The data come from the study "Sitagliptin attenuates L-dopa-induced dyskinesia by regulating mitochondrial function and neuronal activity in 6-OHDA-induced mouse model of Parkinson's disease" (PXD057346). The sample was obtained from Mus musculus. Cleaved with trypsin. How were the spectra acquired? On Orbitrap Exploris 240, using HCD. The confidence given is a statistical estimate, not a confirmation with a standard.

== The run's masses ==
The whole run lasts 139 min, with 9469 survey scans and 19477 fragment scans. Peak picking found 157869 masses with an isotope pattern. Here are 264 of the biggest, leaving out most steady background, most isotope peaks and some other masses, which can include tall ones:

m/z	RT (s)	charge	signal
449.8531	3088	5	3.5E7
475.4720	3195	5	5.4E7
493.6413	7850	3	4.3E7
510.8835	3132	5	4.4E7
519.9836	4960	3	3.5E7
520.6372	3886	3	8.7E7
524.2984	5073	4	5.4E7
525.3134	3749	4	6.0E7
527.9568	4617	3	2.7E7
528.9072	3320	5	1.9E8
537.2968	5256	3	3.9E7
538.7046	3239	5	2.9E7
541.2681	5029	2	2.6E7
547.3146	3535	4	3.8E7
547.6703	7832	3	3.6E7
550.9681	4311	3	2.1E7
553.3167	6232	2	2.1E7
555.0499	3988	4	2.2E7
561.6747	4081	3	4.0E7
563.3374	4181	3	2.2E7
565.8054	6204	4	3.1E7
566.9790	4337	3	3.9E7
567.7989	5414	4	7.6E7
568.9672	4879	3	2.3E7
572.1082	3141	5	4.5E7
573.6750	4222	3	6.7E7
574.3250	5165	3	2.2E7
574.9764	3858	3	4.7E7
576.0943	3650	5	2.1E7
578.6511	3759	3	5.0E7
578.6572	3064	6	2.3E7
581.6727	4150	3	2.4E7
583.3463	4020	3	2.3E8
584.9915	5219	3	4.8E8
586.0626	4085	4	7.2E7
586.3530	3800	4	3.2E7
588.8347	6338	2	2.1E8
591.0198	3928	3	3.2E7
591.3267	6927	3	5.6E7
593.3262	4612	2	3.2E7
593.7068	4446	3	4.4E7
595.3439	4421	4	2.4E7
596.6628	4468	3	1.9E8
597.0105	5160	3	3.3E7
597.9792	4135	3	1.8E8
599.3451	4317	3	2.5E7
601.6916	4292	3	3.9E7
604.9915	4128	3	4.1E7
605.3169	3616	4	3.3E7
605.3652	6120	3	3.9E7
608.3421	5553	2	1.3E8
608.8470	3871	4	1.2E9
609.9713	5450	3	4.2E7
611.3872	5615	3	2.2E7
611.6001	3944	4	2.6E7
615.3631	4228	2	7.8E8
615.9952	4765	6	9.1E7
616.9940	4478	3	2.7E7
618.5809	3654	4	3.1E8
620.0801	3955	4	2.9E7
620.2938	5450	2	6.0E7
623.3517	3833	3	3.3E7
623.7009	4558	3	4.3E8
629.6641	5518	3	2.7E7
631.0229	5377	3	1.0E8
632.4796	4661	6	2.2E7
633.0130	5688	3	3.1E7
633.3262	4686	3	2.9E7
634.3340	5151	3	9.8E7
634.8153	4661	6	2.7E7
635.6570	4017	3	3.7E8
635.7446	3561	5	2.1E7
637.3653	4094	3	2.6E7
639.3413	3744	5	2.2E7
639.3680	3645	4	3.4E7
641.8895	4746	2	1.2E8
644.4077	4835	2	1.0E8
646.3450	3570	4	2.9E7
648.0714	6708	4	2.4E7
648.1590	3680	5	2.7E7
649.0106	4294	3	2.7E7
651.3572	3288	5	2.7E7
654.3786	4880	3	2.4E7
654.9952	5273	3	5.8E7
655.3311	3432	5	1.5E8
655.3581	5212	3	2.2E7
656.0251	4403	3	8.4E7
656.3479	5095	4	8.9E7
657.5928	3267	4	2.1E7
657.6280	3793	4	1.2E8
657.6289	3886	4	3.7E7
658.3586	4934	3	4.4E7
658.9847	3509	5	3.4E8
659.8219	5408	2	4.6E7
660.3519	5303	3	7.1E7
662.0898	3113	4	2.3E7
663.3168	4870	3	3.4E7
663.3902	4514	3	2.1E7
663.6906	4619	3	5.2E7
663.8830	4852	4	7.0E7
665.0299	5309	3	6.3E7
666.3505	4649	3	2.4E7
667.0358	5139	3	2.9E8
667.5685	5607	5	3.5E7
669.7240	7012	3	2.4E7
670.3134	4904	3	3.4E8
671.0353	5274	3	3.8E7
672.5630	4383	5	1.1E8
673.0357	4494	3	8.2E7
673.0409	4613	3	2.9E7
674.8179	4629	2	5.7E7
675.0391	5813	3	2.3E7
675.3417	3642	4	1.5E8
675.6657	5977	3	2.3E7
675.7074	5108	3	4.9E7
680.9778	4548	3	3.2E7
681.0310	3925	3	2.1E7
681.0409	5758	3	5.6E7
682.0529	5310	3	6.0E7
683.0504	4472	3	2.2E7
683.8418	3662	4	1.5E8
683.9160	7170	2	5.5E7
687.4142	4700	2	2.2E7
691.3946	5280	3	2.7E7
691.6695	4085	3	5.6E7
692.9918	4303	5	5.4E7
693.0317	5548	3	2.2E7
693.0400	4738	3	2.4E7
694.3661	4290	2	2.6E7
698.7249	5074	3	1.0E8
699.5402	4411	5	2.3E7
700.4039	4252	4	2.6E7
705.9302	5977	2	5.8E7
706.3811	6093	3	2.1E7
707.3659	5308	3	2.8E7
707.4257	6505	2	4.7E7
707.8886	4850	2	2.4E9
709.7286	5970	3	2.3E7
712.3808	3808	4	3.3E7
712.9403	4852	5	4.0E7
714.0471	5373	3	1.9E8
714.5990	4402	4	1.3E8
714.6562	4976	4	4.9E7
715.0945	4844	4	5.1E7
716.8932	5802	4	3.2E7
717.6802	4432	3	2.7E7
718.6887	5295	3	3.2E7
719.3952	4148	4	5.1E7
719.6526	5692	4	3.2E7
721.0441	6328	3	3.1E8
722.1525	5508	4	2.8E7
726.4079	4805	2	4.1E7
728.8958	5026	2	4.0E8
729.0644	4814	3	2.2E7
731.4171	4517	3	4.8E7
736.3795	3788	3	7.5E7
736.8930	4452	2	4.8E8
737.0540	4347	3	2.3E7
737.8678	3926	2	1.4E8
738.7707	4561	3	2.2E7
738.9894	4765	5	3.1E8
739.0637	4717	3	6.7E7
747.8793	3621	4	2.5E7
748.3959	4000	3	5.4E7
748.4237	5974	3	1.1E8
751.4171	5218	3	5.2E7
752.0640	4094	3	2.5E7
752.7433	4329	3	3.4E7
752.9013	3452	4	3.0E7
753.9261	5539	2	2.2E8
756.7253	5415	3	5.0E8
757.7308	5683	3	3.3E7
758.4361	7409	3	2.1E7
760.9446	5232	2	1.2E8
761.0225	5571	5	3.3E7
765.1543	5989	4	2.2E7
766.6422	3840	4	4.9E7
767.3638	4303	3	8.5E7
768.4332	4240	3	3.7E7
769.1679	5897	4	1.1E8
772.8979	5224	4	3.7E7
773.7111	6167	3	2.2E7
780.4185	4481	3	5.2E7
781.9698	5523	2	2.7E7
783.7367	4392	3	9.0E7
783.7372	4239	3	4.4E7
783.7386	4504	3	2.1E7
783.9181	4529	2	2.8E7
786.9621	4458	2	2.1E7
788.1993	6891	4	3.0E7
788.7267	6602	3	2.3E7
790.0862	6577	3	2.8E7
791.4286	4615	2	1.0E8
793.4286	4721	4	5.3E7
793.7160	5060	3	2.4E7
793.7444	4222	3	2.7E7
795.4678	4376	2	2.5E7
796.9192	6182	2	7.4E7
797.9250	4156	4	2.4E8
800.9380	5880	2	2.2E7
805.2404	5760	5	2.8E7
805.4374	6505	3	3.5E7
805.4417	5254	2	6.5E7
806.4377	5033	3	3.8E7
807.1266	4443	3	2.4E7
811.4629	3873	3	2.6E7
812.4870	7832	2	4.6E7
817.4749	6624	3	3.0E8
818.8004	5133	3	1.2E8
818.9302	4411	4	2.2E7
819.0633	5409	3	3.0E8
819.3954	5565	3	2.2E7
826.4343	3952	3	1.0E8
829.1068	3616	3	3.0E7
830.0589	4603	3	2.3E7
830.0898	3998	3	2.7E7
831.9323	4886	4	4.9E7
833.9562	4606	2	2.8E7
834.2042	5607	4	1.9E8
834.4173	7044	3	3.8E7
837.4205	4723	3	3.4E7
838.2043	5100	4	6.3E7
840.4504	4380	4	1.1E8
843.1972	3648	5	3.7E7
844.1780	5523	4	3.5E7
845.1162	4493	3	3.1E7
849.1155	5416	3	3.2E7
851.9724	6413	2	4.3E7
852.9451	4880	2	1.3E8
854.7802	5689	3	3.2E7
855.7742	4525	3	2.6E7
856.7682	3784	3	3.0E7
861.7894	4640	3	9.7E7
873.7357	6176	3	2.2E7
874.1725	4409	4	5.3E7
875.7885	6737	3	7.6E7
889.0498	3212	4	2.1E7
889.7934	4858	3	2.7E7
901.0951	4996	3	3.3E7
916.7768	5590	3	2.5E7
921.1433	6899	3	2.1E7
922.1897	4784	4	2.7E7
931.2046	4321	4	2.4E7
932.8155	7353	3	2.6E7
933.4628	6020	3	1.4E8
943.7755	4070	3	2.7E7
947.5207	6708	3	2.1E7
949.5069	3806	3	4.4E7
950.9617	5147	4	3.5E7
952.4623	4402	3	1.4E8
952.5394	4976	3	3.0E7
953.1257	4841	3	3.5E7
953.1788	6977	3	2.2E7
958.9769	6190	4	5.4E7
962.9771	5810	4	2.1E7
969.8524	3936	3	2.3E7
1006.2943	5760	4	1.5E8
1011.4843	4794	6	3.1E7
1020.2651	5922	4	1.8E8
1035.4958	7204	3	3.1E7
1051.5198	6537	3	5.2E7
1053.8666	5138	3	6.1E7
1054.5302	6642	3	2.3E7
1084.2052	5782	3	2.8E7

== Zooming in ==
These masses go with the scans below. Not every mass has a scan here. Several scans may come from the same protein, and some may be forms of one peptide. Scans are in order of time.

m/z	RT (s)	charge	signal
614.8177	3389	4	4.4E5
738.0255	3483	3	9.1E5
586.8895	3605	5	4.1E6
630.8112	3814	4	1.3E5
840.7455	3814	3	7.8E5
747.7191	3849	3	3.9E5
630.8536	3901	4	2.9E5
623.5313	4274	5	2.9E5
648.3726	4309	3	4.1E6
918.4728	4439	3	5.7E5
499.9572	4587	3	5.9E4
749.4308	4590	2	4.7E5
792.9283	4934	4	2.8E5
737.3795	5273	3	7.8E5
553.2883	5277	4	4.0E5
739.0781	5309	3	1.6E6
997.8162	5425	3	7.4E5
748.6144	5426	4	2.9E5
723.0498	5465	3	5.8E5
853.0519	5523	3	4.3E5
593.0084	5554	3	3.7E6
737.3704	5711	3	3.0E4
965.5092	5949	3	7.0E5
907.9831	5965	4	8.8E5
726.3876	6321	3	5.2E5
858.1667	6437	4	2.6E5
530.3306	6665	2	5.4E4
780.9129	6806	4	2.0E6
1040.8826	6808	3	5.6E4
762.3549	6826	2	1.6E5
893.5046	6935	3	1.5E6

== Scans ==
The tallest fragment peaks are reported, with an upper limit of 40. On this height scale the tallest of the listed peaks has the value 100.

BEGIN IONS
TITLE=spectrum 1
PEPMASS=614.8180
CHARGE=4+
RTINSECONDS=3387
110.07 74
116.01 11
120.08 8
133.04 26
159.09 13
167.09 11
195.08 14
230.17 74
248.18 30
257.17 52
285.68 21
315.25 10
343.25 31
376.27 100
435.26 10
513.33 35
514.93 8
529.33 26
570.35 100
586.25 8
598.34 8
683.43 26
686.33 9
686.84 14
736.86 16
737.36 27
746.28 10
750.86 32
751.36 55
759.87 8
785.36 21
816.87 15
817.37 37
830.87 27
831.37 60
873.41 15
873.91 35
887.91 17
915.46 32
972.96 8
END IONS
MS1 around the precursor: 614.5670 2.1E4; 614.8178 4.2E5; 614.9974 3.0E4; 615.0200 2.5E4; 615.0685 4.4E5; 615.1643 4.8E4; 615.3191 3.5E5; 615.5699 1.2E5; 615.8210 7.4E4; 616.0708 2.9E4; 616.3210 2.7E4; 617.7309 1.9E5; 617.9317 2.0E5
Assignments:
ion	m/z
y1+ +K[TMT6plex]	376.27
y2+ +H	513.33
y2++	257.17
y3+ +G	570.35
y3++	285.68
y4+ +L	683.43
b1+ +[TMT6plex]-L	343.25
b2+ +W	529.33
b6+	915.46
b10++	686.33
b11++ +E	750.86
b12++ +C[Carbamidomethyl]	830.87
b3-H2O+	598.34
a1+	315.25
int(GH-CO)	167.09
int(GH)	195.08
immonium H	110.07
immonium C(cam)	133.04
immonium W	159.09
tag ion	230.17
b10++ 13C	686.84
b11++ 13C	751.36
Candidates:
1. [TMT6plex]-LWSPSDERGNEC[Carbamidomethyl]LLGHK[TMT6plex] (99%)
From: Sortilin-related receptor (Sorl1, O88307)

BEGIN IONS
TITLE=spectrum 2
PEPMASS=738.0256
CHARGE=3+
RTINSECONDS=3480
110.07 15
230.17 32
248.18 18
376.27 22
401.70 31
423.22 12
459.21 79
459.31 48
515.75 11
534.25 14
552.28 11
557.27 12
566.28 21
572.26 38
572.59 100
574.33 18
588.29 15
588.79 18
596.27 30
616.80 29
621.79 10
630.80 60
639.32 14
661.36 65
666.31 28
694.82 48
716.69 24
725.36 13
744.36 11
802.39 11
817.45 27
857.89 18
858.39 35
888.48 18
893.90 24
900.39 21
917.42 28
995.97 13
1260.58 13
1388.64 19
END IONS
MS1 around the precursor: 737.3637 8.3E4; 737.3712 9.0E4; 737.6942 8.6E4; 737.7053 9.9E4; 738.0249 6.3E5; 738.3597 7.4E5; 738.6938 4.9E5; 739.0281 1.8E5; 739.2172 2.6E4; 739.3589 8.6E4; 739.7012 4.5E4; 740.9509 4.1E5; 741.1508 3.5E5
Assignments:
ion	m/z
y1+ +K[TMT6plex]	376.27
y4+ +SDM[Oxidation]	725.36
b4+	802.39
b4++	401.70
b5+ +D	917.42
b5++	459.21
b6++ +L	515.75
b7++ +T	566.28
b8+ +E	1260.58
b8++	630.80
b9++ +A	666.31
b10+ +G	1388.64
b10++	694.82
b11++ +V	744.36
y2-CH4SO+	459.31
y3-CH4SO+	574.33
y4-CH4SO+	661.36
y6-CH4SO+	817.45
y7-CH4SO+	888.48
b5-NH3+	900.39
b7-H2O++	557.27
b8-H2O++	621.79
p-CH4SO+++	716.69
tag ion	230.17
Candidates:
1. [TMT6plex]-DRWDDLTEAGVSDM[Oxidation]K[TMT6plex] (99%)
From: Podocalyxin (Podxl, Q9R0M4)

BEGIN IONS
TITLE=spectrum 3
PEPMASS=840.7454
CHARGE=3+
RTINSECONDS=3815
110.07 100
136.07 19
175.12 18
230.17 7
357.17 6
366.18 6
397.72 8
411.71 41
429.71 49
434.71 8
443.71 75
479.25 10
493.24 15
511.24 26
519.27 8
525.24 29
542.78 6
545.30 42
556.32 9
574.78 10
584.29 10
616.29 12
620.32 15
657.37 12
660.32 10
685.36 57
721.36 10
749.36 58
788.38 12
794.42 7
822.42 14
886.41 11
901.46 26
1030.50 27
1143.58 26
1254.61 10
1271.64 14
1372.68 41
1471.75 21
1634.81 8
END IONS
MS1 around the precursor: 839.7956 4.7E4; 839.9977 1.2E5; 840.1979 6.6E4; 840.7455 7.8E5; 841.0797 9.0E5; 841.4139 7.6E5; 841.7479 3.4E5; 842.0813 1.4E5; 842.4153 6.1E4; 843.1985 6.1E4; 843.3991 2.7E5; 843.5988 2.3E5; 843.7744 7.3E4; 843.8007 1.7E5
Assignments:
ion	m/z
y1+ +R	175.12
y4+ +LQE	545.30
y5+ +D	660.32
y6+ +Q	788.38
y7+ +L	901.46
y8+ +E	1030.50
y9+ +L	1143.58
y10+ +Q	1271.64
y11+ +T	1372.68
y12+ +V	1471.75
y13+ +Y	1634.81
b3+ +[TMT6plex]-AAM[Oxidation]	519.27
b4+ +T	620.32
b5+ +E	749.36
b6+ +H	886.41
b6++	443.71
b7++ +Y	525.24
b8++ +V	574.78
y10-NH3+	1254.61
b4-CH4SO+	556.32
b5-CH4SO+	685.36
b6-CH4SO+	822.42
b6-H2O++	434.71
b9-H2O++	616.29
a5+	721.36
int(LQD)	357.17
immonium H	110.07
immonium Y	136.07
tag ion	230.17
Candidates:
1. [TMT6plex]-AAM[Oxidation]TEHYVTQLELQDLQER (99%)
From: Nesprin-1 (Syne1, Q6ZWR6)

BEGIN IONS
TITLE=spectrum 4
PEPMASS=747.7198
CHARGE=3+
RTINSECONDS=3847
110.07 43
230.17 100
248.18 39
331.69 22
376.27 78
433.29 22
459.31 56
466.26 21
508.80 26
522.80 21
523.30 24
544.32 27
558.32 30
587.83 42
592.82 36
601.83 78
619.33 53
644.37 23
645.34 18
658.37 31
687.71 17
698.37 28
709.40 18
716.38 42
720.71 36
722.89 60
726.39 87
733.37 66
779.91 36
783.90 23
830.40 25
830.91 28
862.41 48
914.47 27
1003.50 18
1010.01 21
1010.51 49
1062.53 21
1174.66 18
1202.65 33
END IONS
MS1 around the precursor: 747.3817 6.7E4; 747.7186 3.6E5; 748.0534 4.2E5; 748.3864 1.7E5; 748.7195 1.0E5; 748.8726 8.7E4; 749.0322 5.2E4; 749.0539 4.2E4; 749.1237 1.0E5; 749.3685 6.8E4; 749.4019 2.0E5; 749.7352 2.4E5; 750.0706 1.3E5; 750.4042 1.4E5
Assignments:
ion	m/z
y1+ +K[TMT6plex]	376.27
y2+ +M[Oxidation]	523.30
b3++ +[TMT6plex]-EFR	331.69
b6++ +APT	466.26
b7++ +L	522.80
b8++ +A	558.32
b9+ +S	1202.65
b9++	601.83
b10++ +L	658.37
b11++ +E	722.89
b12++ +N	779.91
y2-CH4SO+	459.31
y3-CH4SO+	619.33
y4-CH4SO+	733.37
y5-CH4SO+	862.41
y7-CH4SO+	1062.53
b3-NH3+	645.34
b4-NH3+	716.38
b6-NH3+	914.47
b9-H2O++	592.82
a9+	1174.66
p-CH4SO+++	726.39
tag ion	230.17
Candidates:
1. [TMT6plex]-EFRAPTLASLENC[Carbamidomethyl]M[Oxidation]K[TMT6plex] (99%)
From: Translocation protein SEC63 homolog (Sec63, Q8VHE0)

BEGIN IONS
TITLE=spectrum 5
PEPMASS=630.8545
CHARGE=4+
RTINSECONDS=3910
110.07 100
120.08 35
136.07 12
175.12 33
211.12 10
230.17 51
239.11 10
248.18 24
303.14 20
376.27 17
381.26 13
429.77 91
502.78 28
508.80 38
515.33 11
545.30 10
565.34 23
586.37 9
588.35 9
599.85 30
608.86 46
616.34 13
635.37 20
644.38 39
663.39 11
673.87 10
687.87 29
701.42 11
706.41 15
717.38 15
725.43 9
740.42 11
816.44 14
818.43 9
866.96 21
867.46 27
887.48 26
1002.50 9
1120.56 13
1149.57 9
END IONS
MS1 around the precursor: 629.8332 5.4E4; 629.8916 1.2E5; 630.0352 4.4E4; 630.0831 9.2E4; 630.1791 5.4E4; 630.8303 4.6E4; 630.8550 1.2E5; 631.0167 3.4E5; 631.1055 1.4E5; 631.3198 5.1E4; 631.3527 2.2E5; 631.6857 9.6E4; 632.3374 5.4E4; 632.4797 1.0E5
Assignments:
ion	m/z
y2+ +HF	303.14
y7+	1120.56
b4++	429.77
b6++ +GT	508.80
b7++ +I	565.34
b8++ +S	608.86
b9++ +A	644.38
b13+++	663.39
b14+++ +E	706.41
b8-H2O++	599.85
b9-H2O++	635.37
int(TH-CO)	211.12
int(TH)	239.11
int(TEK[TMT6plex])	588.35
int(EK[TMT6plex]E)	616.34
int(TEK[TMT6plex]E)	717.38
immonium H	110.07
immonium F	120.08
tag ion	230.17
Candidates:
1. [TMT6plex]-VK[TMT6plex]GDGTISAITEK[TMT6plex]ETHF (99%)
From: Sodium- and chloride-dependent GABA transporter 3 (Slc6a11, P31650)
Likely interfering peptide: [TMT6plex]-SVVARFDAGELITQR, 3+, precursor 631.02. Ions: y1+ 175.12, b3+ 515.33, b4+ 586.37, y7+ 816.44, y8+ 887.48, y9+ 1002.50, y10+ 1149.57

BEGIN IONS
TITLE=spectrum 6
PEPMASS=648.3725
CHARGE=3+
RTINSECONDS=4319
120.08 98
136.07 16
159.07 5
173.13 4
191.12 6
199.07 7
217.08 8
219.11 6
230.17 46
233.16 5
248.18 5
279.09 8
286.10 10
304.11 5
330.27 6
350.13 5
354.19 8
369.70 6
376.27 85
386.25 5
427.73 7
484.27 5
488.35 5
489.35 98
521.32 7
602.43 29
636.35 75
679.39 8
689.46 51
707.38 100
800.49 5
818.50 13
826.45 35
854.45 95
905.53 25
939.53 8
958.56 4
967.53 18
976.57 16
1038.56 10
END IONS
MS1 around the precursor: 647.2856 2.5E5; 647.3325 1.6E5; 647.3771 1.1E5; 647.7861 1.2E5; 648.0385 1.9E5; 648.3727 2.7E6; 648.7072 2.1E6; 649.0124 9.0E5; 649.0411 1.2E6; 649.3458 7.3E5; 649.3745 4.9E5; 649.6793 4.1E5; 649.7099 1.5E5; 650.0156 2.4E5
Assignments:
ion	m/z
y1+ +K[TMT6plex]	376.27
y2+ +L	489.35
y3+ +I	602.43
b5+	854.45
b6+ +I	967.53
a5+	826.45
a6+	939.53
immonium F	120.08
immonium Y	136.07
tag ion	230.17
Candidates:
1. [TMT6plex]-VFNTYIPNYILK[TMT6plex] (70%)
From: Adhesion G-protein coupled receptor G4 (Adgrg4, B7ZCC9), if the peptide is right

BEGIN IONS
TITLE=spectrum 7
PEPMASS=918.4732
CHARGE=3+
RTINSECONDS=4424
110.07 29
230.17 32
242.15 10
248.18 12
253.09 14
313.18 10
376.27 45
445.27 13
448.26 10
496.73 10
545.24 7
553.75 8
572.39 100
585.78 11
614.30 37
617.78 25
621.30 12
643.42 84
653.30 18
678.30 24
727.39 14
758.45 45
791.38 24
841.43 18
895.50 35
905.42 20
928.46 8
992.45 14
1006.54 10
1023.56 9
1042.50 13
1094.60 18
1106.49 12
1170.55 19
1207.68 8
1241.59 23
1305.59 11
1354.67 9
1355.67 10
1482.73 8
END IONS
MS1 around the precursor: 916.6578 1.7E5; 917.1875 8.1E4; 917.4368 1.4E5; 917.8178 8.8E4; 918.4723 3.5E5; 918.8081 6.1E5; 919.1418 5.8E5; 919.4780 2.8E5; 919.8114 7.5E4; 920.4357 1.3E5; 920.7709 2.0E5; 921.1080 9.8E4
Assignments:
ion	m/z
y1+ +K[TMT6plex]	376.27
y3+ +PV	572.39
y4+ +A	643.42
y5+ +D	758.45
y6+ +H	895.50
y6++	448.26
y7+ +Q	1023.56
y8+ +A	1094.60
y9+ +I	1207.68
b3+ +[TMT6plex]-M[Oxidation]WD	678.30
b4+ +L	791.38
b5+ +N	905.42
b6+ +S	992.45
b7+ +N	1106.49
b9+ +QA	1305.59
y7-NH3+	1006.54
b3-CH4SO+	614.30
b4-CH4SO+	727.39
b5-CH4SO+	841.43
b6-CH4SO+	928.46
b7-CH4SO+	1042.50
b8-CH4SO+	1170.55
b9-CH4SO+	1241.59
b10-CH4SO+	1354.67
b11-CH4SO+	1482.73
int(IQ)	242.15
int(HD)	253.09
int(QAI)	313.18
immonium H	110.07
tag ion	230.17
b10-CH4SO+ 13C	1355.67
Candidates:
1. [TMT6plex]-M[Oxidation]WDLNSNQAIQIAQHDAPVK[TMT6plex] (99%)
From: mRNA export factor (Rae1, Q8C570)

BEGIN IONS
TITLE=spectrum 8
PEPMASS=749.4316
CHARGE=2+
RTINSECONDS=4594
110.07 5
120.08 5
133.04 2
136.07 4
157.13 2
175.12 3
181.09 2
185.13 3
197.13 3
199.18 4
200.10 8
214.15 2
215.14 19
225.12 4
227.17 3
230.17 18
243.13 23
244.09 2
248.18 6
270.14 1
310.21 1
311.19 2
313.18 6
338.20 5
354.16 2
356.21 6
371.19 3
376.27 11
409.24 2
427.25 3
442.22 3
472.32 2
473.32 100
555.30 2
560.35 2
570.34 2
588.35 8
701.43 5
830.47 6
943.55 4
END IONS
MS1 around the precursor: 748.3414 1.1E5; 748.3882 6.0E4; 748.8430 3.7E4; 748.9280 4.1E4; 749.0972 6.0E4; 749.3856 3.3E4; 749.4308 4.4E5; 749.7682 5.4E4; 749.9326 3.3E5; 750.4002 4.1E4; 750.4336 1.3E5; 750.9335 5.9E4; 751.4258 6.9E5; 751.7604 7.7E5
Assignments:
ion	m/z
y1+ +K[TMT6plex]	376.27
y2+ +P	473.32
y3+ +D	588.35
y4+ +L	701.43
y5+ +E	830.47
y6+ +L	943.55
b2+ +EL	243.13
b3+ +I	356.21
b4+ +A	427.25
b5+ +Q	555.30
y3-H2O+	570.34
b2-H2O+	225.12
b3-H2O+	338.20
b4-H2O+	409.24
a2+	215.14
int(IA-CO)	157.13
int(IA)	185.13
int(LI-CO)	199.18
int(AQ)	200.10
int(LI)	227.17
int(IAQ)	313.18
int(QLE)	371.19
int(AQLE)	442.22
tag ion	230.17
Candidates:
1. ELIAQLELDPK[TMT6plex] (99%)
From: Ephexin-1 (Ngef, Q8CHT1)

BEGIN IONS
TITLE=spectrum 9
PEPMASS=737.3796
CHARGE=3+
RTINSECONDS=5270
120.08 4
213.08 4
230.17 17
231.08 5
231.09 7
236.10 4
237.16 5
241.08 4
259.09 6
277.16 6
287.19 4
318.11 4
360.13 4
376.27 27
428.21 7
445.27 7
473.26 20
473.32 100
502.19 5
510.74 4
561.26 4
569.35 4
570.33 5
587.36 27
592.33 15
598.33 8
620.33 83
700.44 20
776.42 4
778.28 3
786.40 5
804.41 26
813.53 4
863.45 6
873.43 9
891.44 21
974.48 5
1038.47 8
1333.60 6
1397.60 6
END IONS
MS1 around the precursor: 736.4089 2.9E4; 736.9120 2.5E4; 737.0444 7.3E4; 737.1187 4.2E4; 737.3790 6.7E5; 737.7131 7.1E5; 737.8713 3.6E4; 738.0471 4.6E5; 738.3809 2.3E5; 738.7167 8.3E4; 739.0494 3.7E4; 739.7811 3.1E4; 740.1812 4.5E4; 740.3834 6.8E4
Assignments:
ion	m/z
y1+ +K[TMT6plex]	376.27
y2+ +P	473.32
y2++	237.16
y3+ +N	587.36
y4+ +L	700.44
y5+ +I	813.53
b1+ +[TMT6plex]-G	287.19
b2+ +W	473.26
b3+ +F	620.33
b5+ +PS	804.41
b6+ +S	891.44
b7+ +M[Oxidation]	1038.47
b10+ +TEE	1397.60
y3-H2O+	569.35
y3-NH3+	570.33
b5-H2O+	786.40
b6-H2O+	873.43
b7-CH4SO+	974.48
b10-CH4SO+	1333.60
a2+	445.27
a3+	592.33
a5+	776.42
a6+	863.45
int(TE-H2O)	213.08
int(TE)	231.09
int(EE-H2O)	241.08
int(EE)	259.09
int(TEE)	360.13
immonium F	120.08
tag ion	230.17
Candidates:
1. [TMT6plex]-GWFPSSM[Oxidation]TEEILNPK[TMT6plex] (99%)
From: Ephexin-1 (Ngef, Q8CHT1)

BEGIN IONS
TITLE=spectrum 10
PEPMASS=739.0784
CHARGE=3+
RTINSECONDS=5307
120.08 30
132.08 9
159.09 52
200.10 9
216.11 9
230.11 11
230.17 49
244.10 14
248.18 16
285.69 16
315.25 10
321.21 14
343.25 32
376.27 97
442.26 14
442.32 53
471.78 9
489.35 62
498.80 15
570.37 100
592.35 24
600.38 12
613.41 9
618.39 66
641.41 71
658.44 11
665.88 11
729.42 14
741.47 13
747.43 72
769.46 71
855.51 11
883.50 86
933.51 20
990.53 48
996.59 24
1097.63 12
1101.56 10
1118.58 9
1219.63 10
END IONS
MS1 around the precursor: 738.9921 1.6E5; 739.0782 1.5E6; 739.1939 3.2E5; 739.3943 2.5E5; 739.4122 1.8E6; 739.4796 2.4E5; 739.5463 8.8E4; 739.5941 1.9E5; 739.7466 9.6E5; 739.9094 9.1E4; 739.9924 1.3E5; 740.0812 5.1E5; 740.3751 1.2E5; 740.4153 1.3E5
Assignments:
ion	m/z
y1+ +K[TMT6plex]	376.27
y2+ +I	489.35
y3+ +E	618.39
y4+ +E	747.43
y5+ +W	933.51
y6+ +G	990.53
y7+ +Q	1118.58
y8+ +T	1219.63
b1+ +[TMT6plex]-L	343.25
b2+ +V	442.32
b3+ +Q	570.37
b4+ +A	641.41
b5+ +Q	769.46
b6+ +N	883.50
b7+ +L	996.59
b8+ +T	1097.63
y3-H2O+	600.38
y4-H2O+	729.42
y7-NH3+	1101.56
a1+	315.25
a4+	613.41
a5+	741.47
a6+	855.51
int(QA)	200.10
int(GW-CO)	216.11
int(TQ)	230.11
int(GW)	244.10
immonium W	159.09
tag ion	230.17
Candidates:
1. [TMT6plex]-LVQAQNLTQGWEEIK[TMT6plex] (99%)
From: Nesprin-1 (Syne1, Q6ZWR6)

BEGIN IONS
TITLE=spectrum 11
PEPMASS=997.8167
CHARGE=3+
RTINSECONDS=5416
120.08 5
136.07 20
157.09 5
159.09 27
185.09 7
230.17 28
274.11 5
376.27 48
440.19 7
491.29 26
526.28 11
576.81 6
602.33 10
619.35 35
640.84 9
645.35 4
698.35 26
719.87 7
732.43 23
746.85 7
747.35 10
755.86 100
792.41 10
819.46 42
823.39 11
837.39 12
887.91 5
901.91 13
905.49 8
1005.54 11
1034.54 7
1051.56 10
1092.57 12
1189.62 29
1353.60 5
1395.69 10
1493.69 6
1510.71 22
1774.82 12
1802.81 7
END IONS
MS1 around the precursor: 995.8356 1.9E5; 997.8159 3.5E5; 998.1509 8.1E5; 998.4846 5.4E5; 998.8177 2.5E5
Assignments:
ion	m/z
y1+ +K[TMT6plex]	376.27
y2+ +D	491.29
y3+ +Q	619.35
y4+ +L	732.43
y5+ +S	819.46
y6+ +W	1005.54
y7+ +S	1092.57
y8+ +P	1189.62
b6+	1051.56
b6++	526.28
b7++ +T	576.81
b8++ +Q	640.84
b9+ +D	1395.69
b9++	698.35
b10+ +D	1510.71
b10++	755.86
b11++ +Y	837.39
b12+ +E	1802.81
b12++	901.91
y3-NH3+	602.33
b3-NH3+	645.35
b4-NH3+	792.41
b5-NH3+	905.49
b6-NH3+	1034.54
b10-NH3+	1493.69
b10-H2O++	746.85
b10-NH3++	747.35
a12+	1774.82
int(PS-CO)	157.09
int(PS)	185.09
int(SW)	274.11
immonium F	120.08
immonium Y	136.07
immonium W	159.09
tag ion	230.17
Candidates:
1. [TMT6plex]-FREFLETQDDYEPSWSLQDK[TMT6plex] (99%)
From: ADP-ribosylation factor GTPase-activating protein 1 (Arfgap1, Q9EPJ9)

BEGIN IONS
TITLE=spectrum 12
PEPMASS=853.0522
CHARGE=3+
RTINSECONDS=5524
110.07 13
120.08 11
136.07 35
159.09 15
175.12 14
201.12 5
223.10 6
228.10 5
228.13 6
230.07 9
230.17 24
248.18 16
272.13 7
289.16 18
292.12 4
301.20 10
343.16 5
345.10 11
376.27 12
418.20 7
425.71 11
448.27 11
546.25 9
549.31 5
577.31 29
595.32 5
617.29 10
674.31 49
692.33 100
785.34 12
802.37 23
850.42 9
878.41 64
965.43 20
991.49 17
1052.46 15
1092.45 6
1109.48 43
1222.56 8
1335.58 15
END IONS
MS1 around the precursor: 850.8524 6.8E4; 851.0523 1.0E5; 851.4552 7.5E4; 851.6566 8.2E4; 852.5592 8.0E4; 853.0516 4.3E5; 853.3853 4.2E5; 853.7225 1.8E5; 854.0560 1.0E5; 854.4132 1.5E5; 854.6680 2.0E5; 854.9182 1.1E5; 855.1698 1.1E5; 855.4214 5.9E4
Assignments:
ion	m/z
y1+ +R	175.12
y2+ +N	289.16
y3+ +E	418.20
y4+ +Q	546.25
y5+ +A	617.29
y6+ +G	674.31
y7+ +Q	802.37
y8+ +Y	965.43
y9+ +S	1052.46
y10+ +G	1109.48
y11+ +L	1222.56
b1+ +[TMT6plex]-A	301.20
b2+ +F	448.27
b3+ +E	577.31
b4+ +D	692.33
b5+ +W	878.41
b6+ +L	991.49
b9+ +NDD	1335.58
y2-NH3+	272.13
y7-NH3+	785.34
y10-NH3+	1092.45
a3+	549.31
a5+	850.42
int(LN)	228.13
int(ND)	230.07
int(YQ)	292.12
int(LND)	343.16
int(NDD)	345.10
immonium F	120.08
immonium Y	136.07
immonium W	159.09
tag ion	230.17
Candidates:
1. [TMT6plex]-AFEDWLNDDLGSYQGAQENR (99%)
From: ADP-ribosylation factor GTPase-activating protein 1 (Arfgap1, Q9EPJ9)

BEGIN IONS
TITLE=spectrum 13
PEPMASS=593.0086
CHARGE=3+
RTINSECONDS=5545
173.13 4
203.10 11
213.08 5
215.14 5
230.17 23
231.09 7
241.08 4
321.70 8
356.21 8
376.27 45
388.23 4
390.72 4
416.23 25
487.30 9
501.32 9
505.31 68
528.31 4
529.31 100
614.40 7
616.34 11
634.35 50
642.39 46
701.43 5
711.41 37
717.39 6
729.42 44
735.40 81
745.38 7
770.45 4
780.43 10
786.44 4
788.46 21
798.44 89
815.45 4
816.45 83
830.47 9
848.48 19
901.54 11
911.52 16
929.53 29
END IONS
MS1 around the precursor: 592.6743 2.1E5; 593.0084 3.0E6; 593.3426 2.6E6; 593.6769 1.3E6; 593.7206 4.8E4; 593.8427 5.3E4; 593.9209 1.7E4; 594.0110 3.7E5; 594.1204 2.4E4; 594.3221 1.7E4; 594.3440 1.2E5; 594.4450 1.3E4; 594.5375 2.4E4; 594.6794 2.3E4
Assignments:
ion	m/z
y1+ +K[TMT6plex]	376.27
y2+ +E	505.31
y3+ +E	634.35
y4+ +T	735.40
y5+ +L	848.48
b2+ +[TMT6plex]-GE	416.23
b3+ +L	529.31
b4+ +L	642.39
b5+ +S	729.42
b6+ +S	816.45
b7+ +L	929.53
y2-H2O+	487.30
y3-H2O+	616.34
y4-H2O+	717.39
y5-H2O+	830.47
b5-H2O+	711.41
b6-H2O+	798.44
b7-H2O+	911.52
a2+	388.23
a3+	501.32
a4+	614.40
a5+	701.43
a6+	788.46
a7+	901.54
int(TE-CO)	203.10
int(TE-H2O)	213.08
int(LT)	215.14
int(TE)	231.09
int(ELL)	356.21
tag ion	230.17
Candidates:
1. [TMT6plex]-GELLSSLLTEEK[TMT6plex] (99%)
From: Nesprin-1 (Syne1, Q6ZWR6)

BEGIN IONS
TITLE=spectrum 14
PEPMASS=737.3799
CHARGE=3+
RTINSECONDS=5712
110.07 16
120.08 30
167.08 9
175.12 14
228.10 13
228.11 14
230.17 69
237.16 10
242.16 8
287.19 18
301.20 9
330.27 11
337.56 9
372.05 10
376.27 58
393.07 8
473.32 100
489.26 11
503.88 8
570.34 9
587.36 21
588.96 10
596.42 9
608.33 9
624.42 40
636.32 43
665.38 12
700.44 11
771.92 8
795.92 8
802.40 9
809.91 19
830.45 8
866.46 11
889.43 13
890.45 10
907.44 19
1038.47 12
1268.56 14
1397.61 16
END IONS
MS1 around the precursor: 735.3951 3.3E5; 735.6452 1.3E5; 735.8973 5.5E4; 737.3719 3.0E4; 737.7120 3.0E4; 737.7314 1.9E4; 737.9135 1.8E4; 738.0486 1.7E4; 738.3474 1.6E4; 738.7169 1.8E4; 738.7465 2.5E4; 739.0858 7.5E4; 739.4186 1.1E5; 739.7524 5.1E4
Same precursor as scan 9, but 7 min later. A modification may sit on another residue here, which would move the fragments between the two sites. Shared peaks include scan 9's b1+, b7+, b10+, y1+, y2+, y2++, y3+ and y4+.
Assignments:
ion	m/z
y1+ +K[TMT6plex]	376.27
y2+ +P	473.32
y2++	237.16
y3+ +N	587.36
y4+ +L	700.44
b1+ +[TMT6plex]-G	287.19
b2+ +W[Oxidation]	489.26
b3+ +F	636.32
b6+ +PSS	907.44
b7+ +M	1038.47
b9+ +TE	1268.56
b10+ +E	1397.61
y3-NH3+	570.34
b5-H2O+	802.40
b6-H2O+	889.43
a3+	608.33
immonium F	120.08
tag ion	230.17
Candidates:
1. [TMT6plex]-GW[Oxidation]FPSSMTEEILNPK[TMT6plex] (99%)
From: Ephexin-1 (Ngef, Q8CHT1)

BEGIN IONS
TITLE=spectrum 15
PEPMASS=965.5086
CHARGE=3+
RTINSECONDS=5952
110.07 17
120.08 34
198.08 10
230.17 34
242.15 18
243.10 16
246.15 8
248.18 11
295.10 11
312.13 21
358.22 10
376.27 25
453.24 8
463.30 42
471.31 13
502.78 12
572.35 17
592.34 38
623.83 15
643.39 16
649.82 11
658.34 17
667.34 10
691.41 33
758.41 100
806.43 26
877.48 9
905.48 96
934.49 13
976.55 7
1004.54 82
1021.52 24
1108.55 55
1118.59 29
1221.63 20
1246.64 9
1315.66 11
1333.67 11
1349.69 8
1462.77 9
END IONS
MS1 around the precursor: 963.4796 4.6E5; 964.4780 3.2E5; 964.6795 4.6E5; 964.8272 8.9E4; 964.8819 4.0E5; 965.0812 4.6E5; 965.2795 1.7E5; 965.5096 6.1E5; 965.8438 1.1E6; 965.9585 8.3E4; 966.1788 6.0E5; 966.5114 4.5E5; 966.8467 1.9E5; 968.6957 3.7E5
Assignments:
ion	m/z
y1+ +K[TMT6plex]	376.27
y2+ +S	463.30
y3+ +E	592.34
y4+ +V	691.41
y5+ +D	806.43
y6+ +Q	934.49
y7+ +S	1021.52
y8+ +S	1108.55
y9+ +I	1221.63
y10+ +Q	1349.69
y11+ +L	1462.77
b1+ +[TMT6plex]-Q	358.22
b2+ +L	471.31
b3+ +T	572.35
b4+ +A	643.39
b5+ +D	758.41
b6+ +F	905.48
b7+ +V	1004.54
b8+ +N	1118.59
b9+ +Q	1246.64
b10+ +S	1333.67
b10-H2O+	1315.66
a6+	877.48
a7+	976.55
int(LQ)	242.15
int(NQ)	243.10
immonium F	120.08
tag ion	230.17
Candidates:
1. [TMT6plex]-QLTADFVNQSVLQISSQDVESK[TMT6plex] (99%)
From: Nesprin-1 (Syne1, Q6ZWR6)

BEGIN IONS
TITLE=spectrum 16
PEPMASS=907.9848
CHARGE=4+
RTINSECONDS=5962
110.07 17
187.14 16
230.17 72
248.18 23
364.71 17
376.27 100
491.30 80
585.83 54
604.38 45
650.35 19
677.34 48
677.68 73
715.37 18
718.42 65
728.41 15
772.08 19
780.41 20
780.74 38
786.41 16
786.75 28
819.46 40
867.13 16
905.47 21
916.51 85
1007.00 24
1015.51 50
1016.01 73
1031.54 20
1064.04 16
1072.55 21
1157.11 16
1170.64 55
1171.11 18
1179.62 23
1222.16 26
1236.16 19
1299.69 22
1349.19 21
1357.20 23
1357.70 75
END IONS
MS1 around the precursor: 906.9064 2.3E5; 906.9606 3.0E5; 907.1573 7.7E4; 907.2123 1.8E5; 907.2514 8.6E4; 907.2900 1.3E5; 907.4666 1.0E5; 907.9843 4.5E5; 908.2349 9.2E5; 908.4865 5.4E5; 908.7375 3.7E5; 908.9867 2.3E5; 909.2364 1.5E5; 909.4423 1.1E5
Assignments:
ion	m/z
y1+ +K[TMT6plex]	376.27
y2+ +D	491.30
y3+ +L	604.38
y4+ +N	718.42
y5+ +T	819.46
y6+ +P	916.51
y7+ +D	1031.54
b4+	728.41
b4++	364.71
b8+	1170.64
b8++	585.83
b9+ +E	1299.69
b9++	650.35
b15++	1015.51
b15+++	677.34
b18+++ +IIT	786.41
b21++ +LQD	1357.20
b15-NH3++	1007.00
tag ion	230.17
b15+++ 13C	677.68
b18+++ 13C	786.75
b15++ 13C	1016.01
Candidates:
1. [TMT6plex]-NLRDLLTDEPFSRQDIITLQDPTNLDK[TMT6plex] (90%)
From: RING-type E3 ubiquitin-protein ligase PPIL2 (Ppil2, Q9D787)

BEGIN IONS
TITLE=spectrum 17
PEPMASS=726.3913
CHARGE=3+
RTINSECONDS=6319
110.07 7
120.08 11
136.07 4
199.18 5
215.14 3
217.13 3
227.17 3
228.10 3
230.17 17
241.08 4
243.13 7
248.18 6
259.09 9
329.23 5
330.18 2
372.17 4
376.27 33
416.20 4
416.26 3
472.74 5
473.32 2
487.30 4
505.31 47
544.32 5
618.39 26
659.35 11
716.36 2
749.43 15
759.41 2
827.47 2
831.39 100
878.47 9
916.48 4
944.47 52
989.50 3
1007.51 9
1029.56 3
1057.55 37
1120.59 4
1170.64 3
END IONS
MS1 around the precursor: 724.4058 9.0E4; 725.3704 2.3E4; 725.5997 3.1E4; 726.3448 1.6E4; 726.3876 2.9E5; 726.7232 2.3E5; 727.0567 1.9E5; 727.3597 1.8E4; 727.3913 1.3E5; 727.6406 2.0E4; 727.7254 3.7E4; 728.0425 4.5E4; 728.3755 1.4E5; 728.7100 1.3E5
Assignments:
ion	m/z
y1+ +K[TMT6plex]	376.27
y2+ +E	505.31
y3+ +I	618.39
y4+ +M	749.43
y5+ +E	878.47
y6+ +E	1007.51
y7+ +I	1120.59
b1+ +[TMT6plex]-V	329.23
b2+ +S	416.26
b3+ +Q	544.32
b4+ +N[Deamidated]	659.35
b5+ +G	716.36
b6+ +D	831.39
b7+ +I	944.47
b8+ +L	1057.55
b9+ +I	1170.64
y2-H2O+	487.30
y6-H2O+	989.50
a7+	916.48
a8+	1029.56
int(IL-CO)	199.18
int(IE-CO)	215.14
int(IL)	227.17
int(EE-H2O)	241.08
int(IE)	243.13
int(EE)	259.09
int(IEE)	372.17
tag ion	230.17
Candidates:
1. [TMT6plex]-VSQN[Deamidated]GDILIEEMIEK[TMT6plex] (99%)
From: Nesprin-1 (Syne1, Q6ZWR6)

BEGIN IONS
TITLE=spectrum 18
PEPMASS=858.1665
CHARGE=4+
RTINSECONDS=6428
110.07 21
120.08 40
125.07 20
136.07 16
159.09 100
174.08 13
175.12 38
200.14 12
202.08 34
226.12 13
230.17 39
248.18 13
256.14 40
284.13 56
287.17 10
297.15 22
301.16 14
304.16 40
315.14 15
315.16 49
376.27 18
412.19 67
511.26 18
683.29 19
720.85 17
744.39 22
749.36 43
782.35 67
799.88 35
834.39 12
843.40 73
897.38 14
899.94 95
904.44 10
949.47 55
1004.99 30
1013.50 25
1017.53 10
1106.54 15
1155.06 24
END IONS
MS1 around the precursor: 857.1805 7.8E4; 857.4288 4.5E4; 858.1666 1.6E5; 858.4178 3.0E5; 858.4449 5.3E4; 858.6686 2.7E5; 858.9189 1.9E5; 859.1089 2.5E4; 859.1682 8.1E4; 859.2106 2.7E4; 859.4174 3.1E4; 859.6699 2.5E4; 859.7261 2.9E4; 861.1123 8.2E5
Assignments:
ion	m/z
y1+ +R	175.12
y2+ +E	304.16
y5+ +SYE	683.29
y6+ +V	782.35
y7+ +D	897.38
y10++ +GK[TMT6plex]E	720.85
y11++ +G	749.36
y12++ +T	799.88
y13++ +S	843.40
y14++ +L	899.94
y15++ +V	949.47
y16++ +Q	1013.50
y17++ +W	1106.54
y18++ +P	1155.06
b2+ +NS	202.08
b3+ +L	315.16
b8+	834.39
y16-NH3++	1004.99
b3-H2O+	297.15
a2+	174.08
a3+	287.17
int(WP-CO)	256.14
int(WP)	284.13
int(WQ)	315.14
int(PWQ)	412.19
int(PWQV)	511.26
immonium F	120.08
immonium Y	136.07
immonium W	159.09
tag ion	230.17
Candidates:
1. NSLFGSVETWPWQVLSTGGK[TMT6plex]EDVSYEER (99%)
From: Heme-binding protein 1 (Hebp1, Q9R257)

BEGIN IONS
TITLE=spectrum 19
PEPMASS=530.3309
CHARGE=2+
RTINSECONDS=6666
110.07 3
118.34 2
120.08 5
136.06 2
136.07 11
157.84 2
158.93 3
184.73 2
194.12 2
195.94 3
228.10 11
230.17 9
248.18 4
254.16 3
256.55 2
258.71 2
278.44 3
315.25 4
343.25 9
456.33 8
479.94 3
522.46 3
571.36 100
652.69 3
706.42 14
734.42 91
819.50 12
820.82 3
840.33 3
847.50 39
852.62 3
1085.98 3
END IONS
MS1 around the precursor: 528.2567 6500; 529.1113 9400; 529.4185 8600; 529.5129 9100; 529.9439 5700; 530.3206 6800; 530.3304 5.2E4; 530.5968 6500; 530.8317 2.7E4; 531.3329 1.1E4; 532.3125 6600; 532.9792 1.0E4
Assignments: nothing assigned
Candidates: no reliable match

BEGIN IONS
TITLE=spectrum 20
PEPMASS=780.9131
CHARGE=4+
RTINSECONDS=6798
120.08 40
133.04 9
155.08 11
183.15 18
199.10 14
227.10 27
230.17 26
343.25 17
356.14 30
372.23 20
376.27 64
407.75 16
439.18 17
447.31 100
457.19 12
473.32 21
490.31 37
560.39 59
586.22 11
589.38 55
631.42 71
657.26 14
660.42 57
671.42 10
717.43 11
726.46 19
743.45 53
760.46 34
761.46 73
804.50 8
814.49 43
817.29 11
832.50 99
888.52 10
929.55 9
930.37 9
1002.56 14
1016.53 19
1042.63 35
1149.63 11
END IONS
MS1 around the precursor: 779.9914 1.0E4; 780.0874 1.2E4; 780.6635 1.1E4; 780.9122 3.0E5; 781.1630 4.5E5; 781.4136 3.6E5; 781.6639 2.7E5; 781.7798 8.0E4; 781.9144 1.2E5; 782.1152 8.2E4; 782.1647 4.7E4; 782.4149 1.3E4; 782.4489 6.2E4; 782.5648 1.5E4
Assignments:
ion	m/z
y1+ +K[TMT6plex]	376.27
y2+ +A	447.31
y3+ +L	560.39
y4+ +A	631.42
y5+ +E	760.46
y6+ +Q	888.52
y7+ +N	1002.56
y8+ +F	1149.63
b1+ +[TMT6plex]-L	343.25
b2+ +F	490.31
b3+ +V	589.38
b4+ +A	660.42
b5+ +T	761.46
b6+ +A	832.50
b7+ +P	929.55
b8+ +L	1042.63
b5-H2O+	743.45
b6-H2O+	814.49
a6+	804.50
int(PE-CO)	199.10
int(PE)	227.10
int(PEE)	356.14
int(PEET)	457.19
int(PEETE)	586.22
int(PEETEA)	657.26
immonium F	120.08
immonium C(cam)	133.04
tag ion	230.17
Candidates:
1. [TMT6plex]-LFVATAPLPEETEAC[Carbamidomethyl]LFNQEALAK[TMT6plex] (99%)
From: Nesprin-1 (Syne1, Q6ZWR6)

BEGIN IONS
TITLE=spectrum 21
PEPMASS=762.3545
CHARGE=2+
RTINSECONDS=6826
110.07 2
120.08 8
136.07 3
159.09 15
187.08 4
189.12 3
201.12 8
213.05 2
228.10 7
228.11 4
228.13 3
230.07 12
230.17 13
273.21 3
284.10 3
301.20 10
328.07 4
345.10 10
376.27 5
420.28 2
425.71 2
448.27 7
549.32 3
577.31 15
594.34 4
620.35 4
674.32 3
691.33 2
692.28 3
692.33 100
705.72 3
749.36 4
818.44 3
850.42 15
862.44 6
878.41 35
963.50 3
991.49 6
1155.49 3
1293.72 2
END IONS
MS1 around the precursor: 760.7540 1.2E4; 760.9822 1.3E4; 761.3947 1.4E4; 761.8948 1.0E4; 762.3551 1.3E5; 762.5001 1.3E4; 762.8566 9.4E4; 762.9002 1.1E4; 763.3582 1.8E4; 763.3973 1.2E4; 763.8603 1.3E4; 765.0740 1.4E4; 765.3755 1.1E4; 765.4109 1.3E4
Compared with scan 12, this peptide measures about 1033.44 Da lighter. The peaks in common include scan 12's b1+, b2+, b3+, b4+, b5+ and b6+. Shifted by that mass: scan 12's y11+ to 189.12 (y2+ here).
Assignments:
ion	m/z
y2+ +LG	189.12
b1+ +[TMT6plex]-A	301.20
b2+ +F	448.27
b3+ +E	577.31
b4+ +D	692.33
b5+ +W	878.41
b6+ +L	991.49
b4-H2O+	674.32
a1+	273.21
a2+	420.28
a3+	549.32
a5+	850.42
a6+	963.50
int(LN)	228.13
int(ND)	230.07
int(NDD)	345.10
immonium F	120.08
immonium W	159.09
tag ion	230.17
Candidates:
1. [TMT6plex]-AFEDWLNDDLG (99%)
From: ADP-ribosylation factor GTPase-activating protein 1 (Arfgap1, Q9EPJ9)

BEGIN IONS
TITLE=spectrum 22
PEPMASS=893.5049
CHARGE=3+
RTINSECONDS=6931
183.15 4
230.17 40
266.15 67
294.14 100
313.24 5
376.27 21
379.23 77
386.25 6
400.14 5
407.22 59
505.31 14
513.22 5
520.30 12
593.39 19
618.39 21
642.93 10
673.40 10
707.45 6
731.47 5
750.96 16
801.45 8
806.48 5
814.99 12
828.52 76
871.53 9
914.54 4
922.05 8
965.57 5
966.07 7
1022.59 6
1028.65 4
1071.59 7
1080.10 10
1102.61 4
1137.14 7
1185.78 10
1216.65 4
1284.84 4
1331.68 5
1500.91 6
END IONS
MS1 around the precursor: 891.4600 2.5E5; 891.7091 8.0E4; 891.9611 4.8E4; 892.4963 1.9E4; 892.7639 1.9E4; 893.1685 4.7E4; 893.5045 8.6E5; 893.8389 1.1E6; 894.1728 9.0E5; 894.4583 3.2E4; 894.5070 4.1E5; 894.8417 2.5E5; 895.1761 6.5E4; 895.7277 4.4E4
Assignments: nothing assigned
Candidates: unknown

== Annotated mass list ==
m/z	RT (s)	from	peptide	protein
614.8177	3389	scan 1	[TMT6plex]-LWSPSDERGNEC[Carbamidomethyl]LLGHK[TMT6plex]	Sorl1
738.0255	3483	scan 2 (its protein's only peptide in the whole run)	[TMT6plex]-DRWDDLTEAGVSDM[Oxidation]K[TMT6plex]	Podxl (rests on one peptide)
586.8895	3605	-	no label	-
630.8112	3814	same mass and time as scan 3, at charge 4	[TMT6plex]-AAM[Oxidation]TEHYVTQLELQDLQER	Syne1
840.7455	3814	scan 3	[TMT6plex]-AAM[Oxidation]TEHYVTQLELQDLQER	Syne1
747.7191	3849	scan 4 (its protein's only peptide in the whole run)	[TMT6plex]-EFRAPTLASLENC[Carbamidomethyl]M[Oxidation]K[TMT6plex]	Sec63 (rests on one peptide)
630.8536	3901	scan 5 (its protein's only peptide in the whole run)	[TMT6plex]-VK[TMT6plex]GDGTISAITEK[TMT6plex]ETHF	Slc6a11 (rests on one peptide)
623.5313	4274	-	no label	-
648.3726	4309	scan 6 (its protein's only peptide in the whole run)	[TMT6plex]-VFNTYIPNYILK[TMT6plex] (uncertain)	Adgrg4, if the peptide is right (rests on one peptide)
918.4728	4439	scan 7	[TMT6plex]-M[Oxidation]WDLNSNQAIQIAQHDAPVK[TMT6plex]	Rae1
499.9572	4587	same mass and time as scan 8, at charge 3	ELIAQLELDPK[TMT6plex]	Ngef
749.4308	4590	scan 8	ELIAQLELDPK[TMT6plex]	Ngef
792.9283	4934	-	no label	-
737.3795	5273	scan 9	[TMT6plex]-GWFPSSM[Oxidation]TEEILNPK[TMT6plex]	Ngef
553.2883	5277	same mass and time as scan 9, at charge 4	[TMT6plex]-GWFPSSM[Oxidation]TEEILNPK[TMT6plex]	Ngef
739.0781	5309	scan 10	[TMT6plex]-LVQAQNLTQGWEEIK[TMT6plex]	Syne1
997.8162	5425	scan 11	[TMT6plex]-FREFLETQDDYEPSWSLQDK[TMT6plex]	Arfgap1
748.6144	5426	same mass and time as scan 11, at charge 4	[TMT6plex]-FREFLETQDDYEPSWSLQDK[TMT6plex]	Arfgap1
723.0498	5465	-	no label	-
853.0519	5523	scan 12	[TMT6plex]-AFEDWLNDDLGSYQGAQENR	Arfgap1
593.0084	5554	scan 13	[TMT6plex]-GELLSSLLTEEK[TMT6plex]	Syne1
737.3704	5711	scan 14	[TMT6plex]-GW[Oxidation]FPSSMTEEILNPK[TMT6plex]	Ngef
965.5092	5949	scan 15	[TMT6plex]-QLTADFVNQSVLQISSQDVESK[TMT6plex]	Syne1
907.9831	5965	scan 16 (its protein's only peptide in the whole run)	[TMT6plex]-NLRDLLTDEPFSRQDIITLQDPTNLDK[TMT6plex]	Ppil2 (rests on one peptide)
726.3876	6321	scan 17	[TMT6plex]-VSQN[Deamidated]GDILIEEMIEK[TMT6plex]	Syne1
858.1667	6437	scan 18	NSLFGSVETWPWQVLSTGGK[TMT6plex]EDVSYEER	Hebp1
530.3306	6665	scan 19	no label	-
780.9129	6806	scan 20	[TMT6plex]-LFVATAPLPEETEAC[Carbamidomethyl]LFNQEALAK[TMT6plex]	Syne1
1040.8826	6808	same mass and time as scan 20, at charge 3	[TMT6plex]-LFVATAPLPEETEAC[Carbamidomethyl]LFNQEALAK[TMT6plex]	Syne1
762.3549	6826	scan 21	[TMT6plex]-AFEDWLNDDLG	Arfgap1
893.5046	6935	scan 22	no label	-

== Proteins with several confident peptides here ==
- Scans 3, 10, 13, 15, 17 and 20: 6 peptides of Nesprin-1 (Syne1, Q6ZWR6). These scans cover residues 3126-3137, 3452-3470, 4120-4134, 6404-6427, 6967-6988 and 7806-7820 of its 8799 residues.
- Scans 8, 9 and 14: 2 peptides of Ephexin-1 (Ngef, Q8CHT1). These scans cover residues 389-399 and 661-675 of its 710 residues.
- Scans 11, 12 and 21: 3 peptides of ADP-ribosylation factor GTPase-activating protein 1 (Arfgap1, Q9EPJ9). These scans cover residues 83-102 and 163-182 of its 414 residues.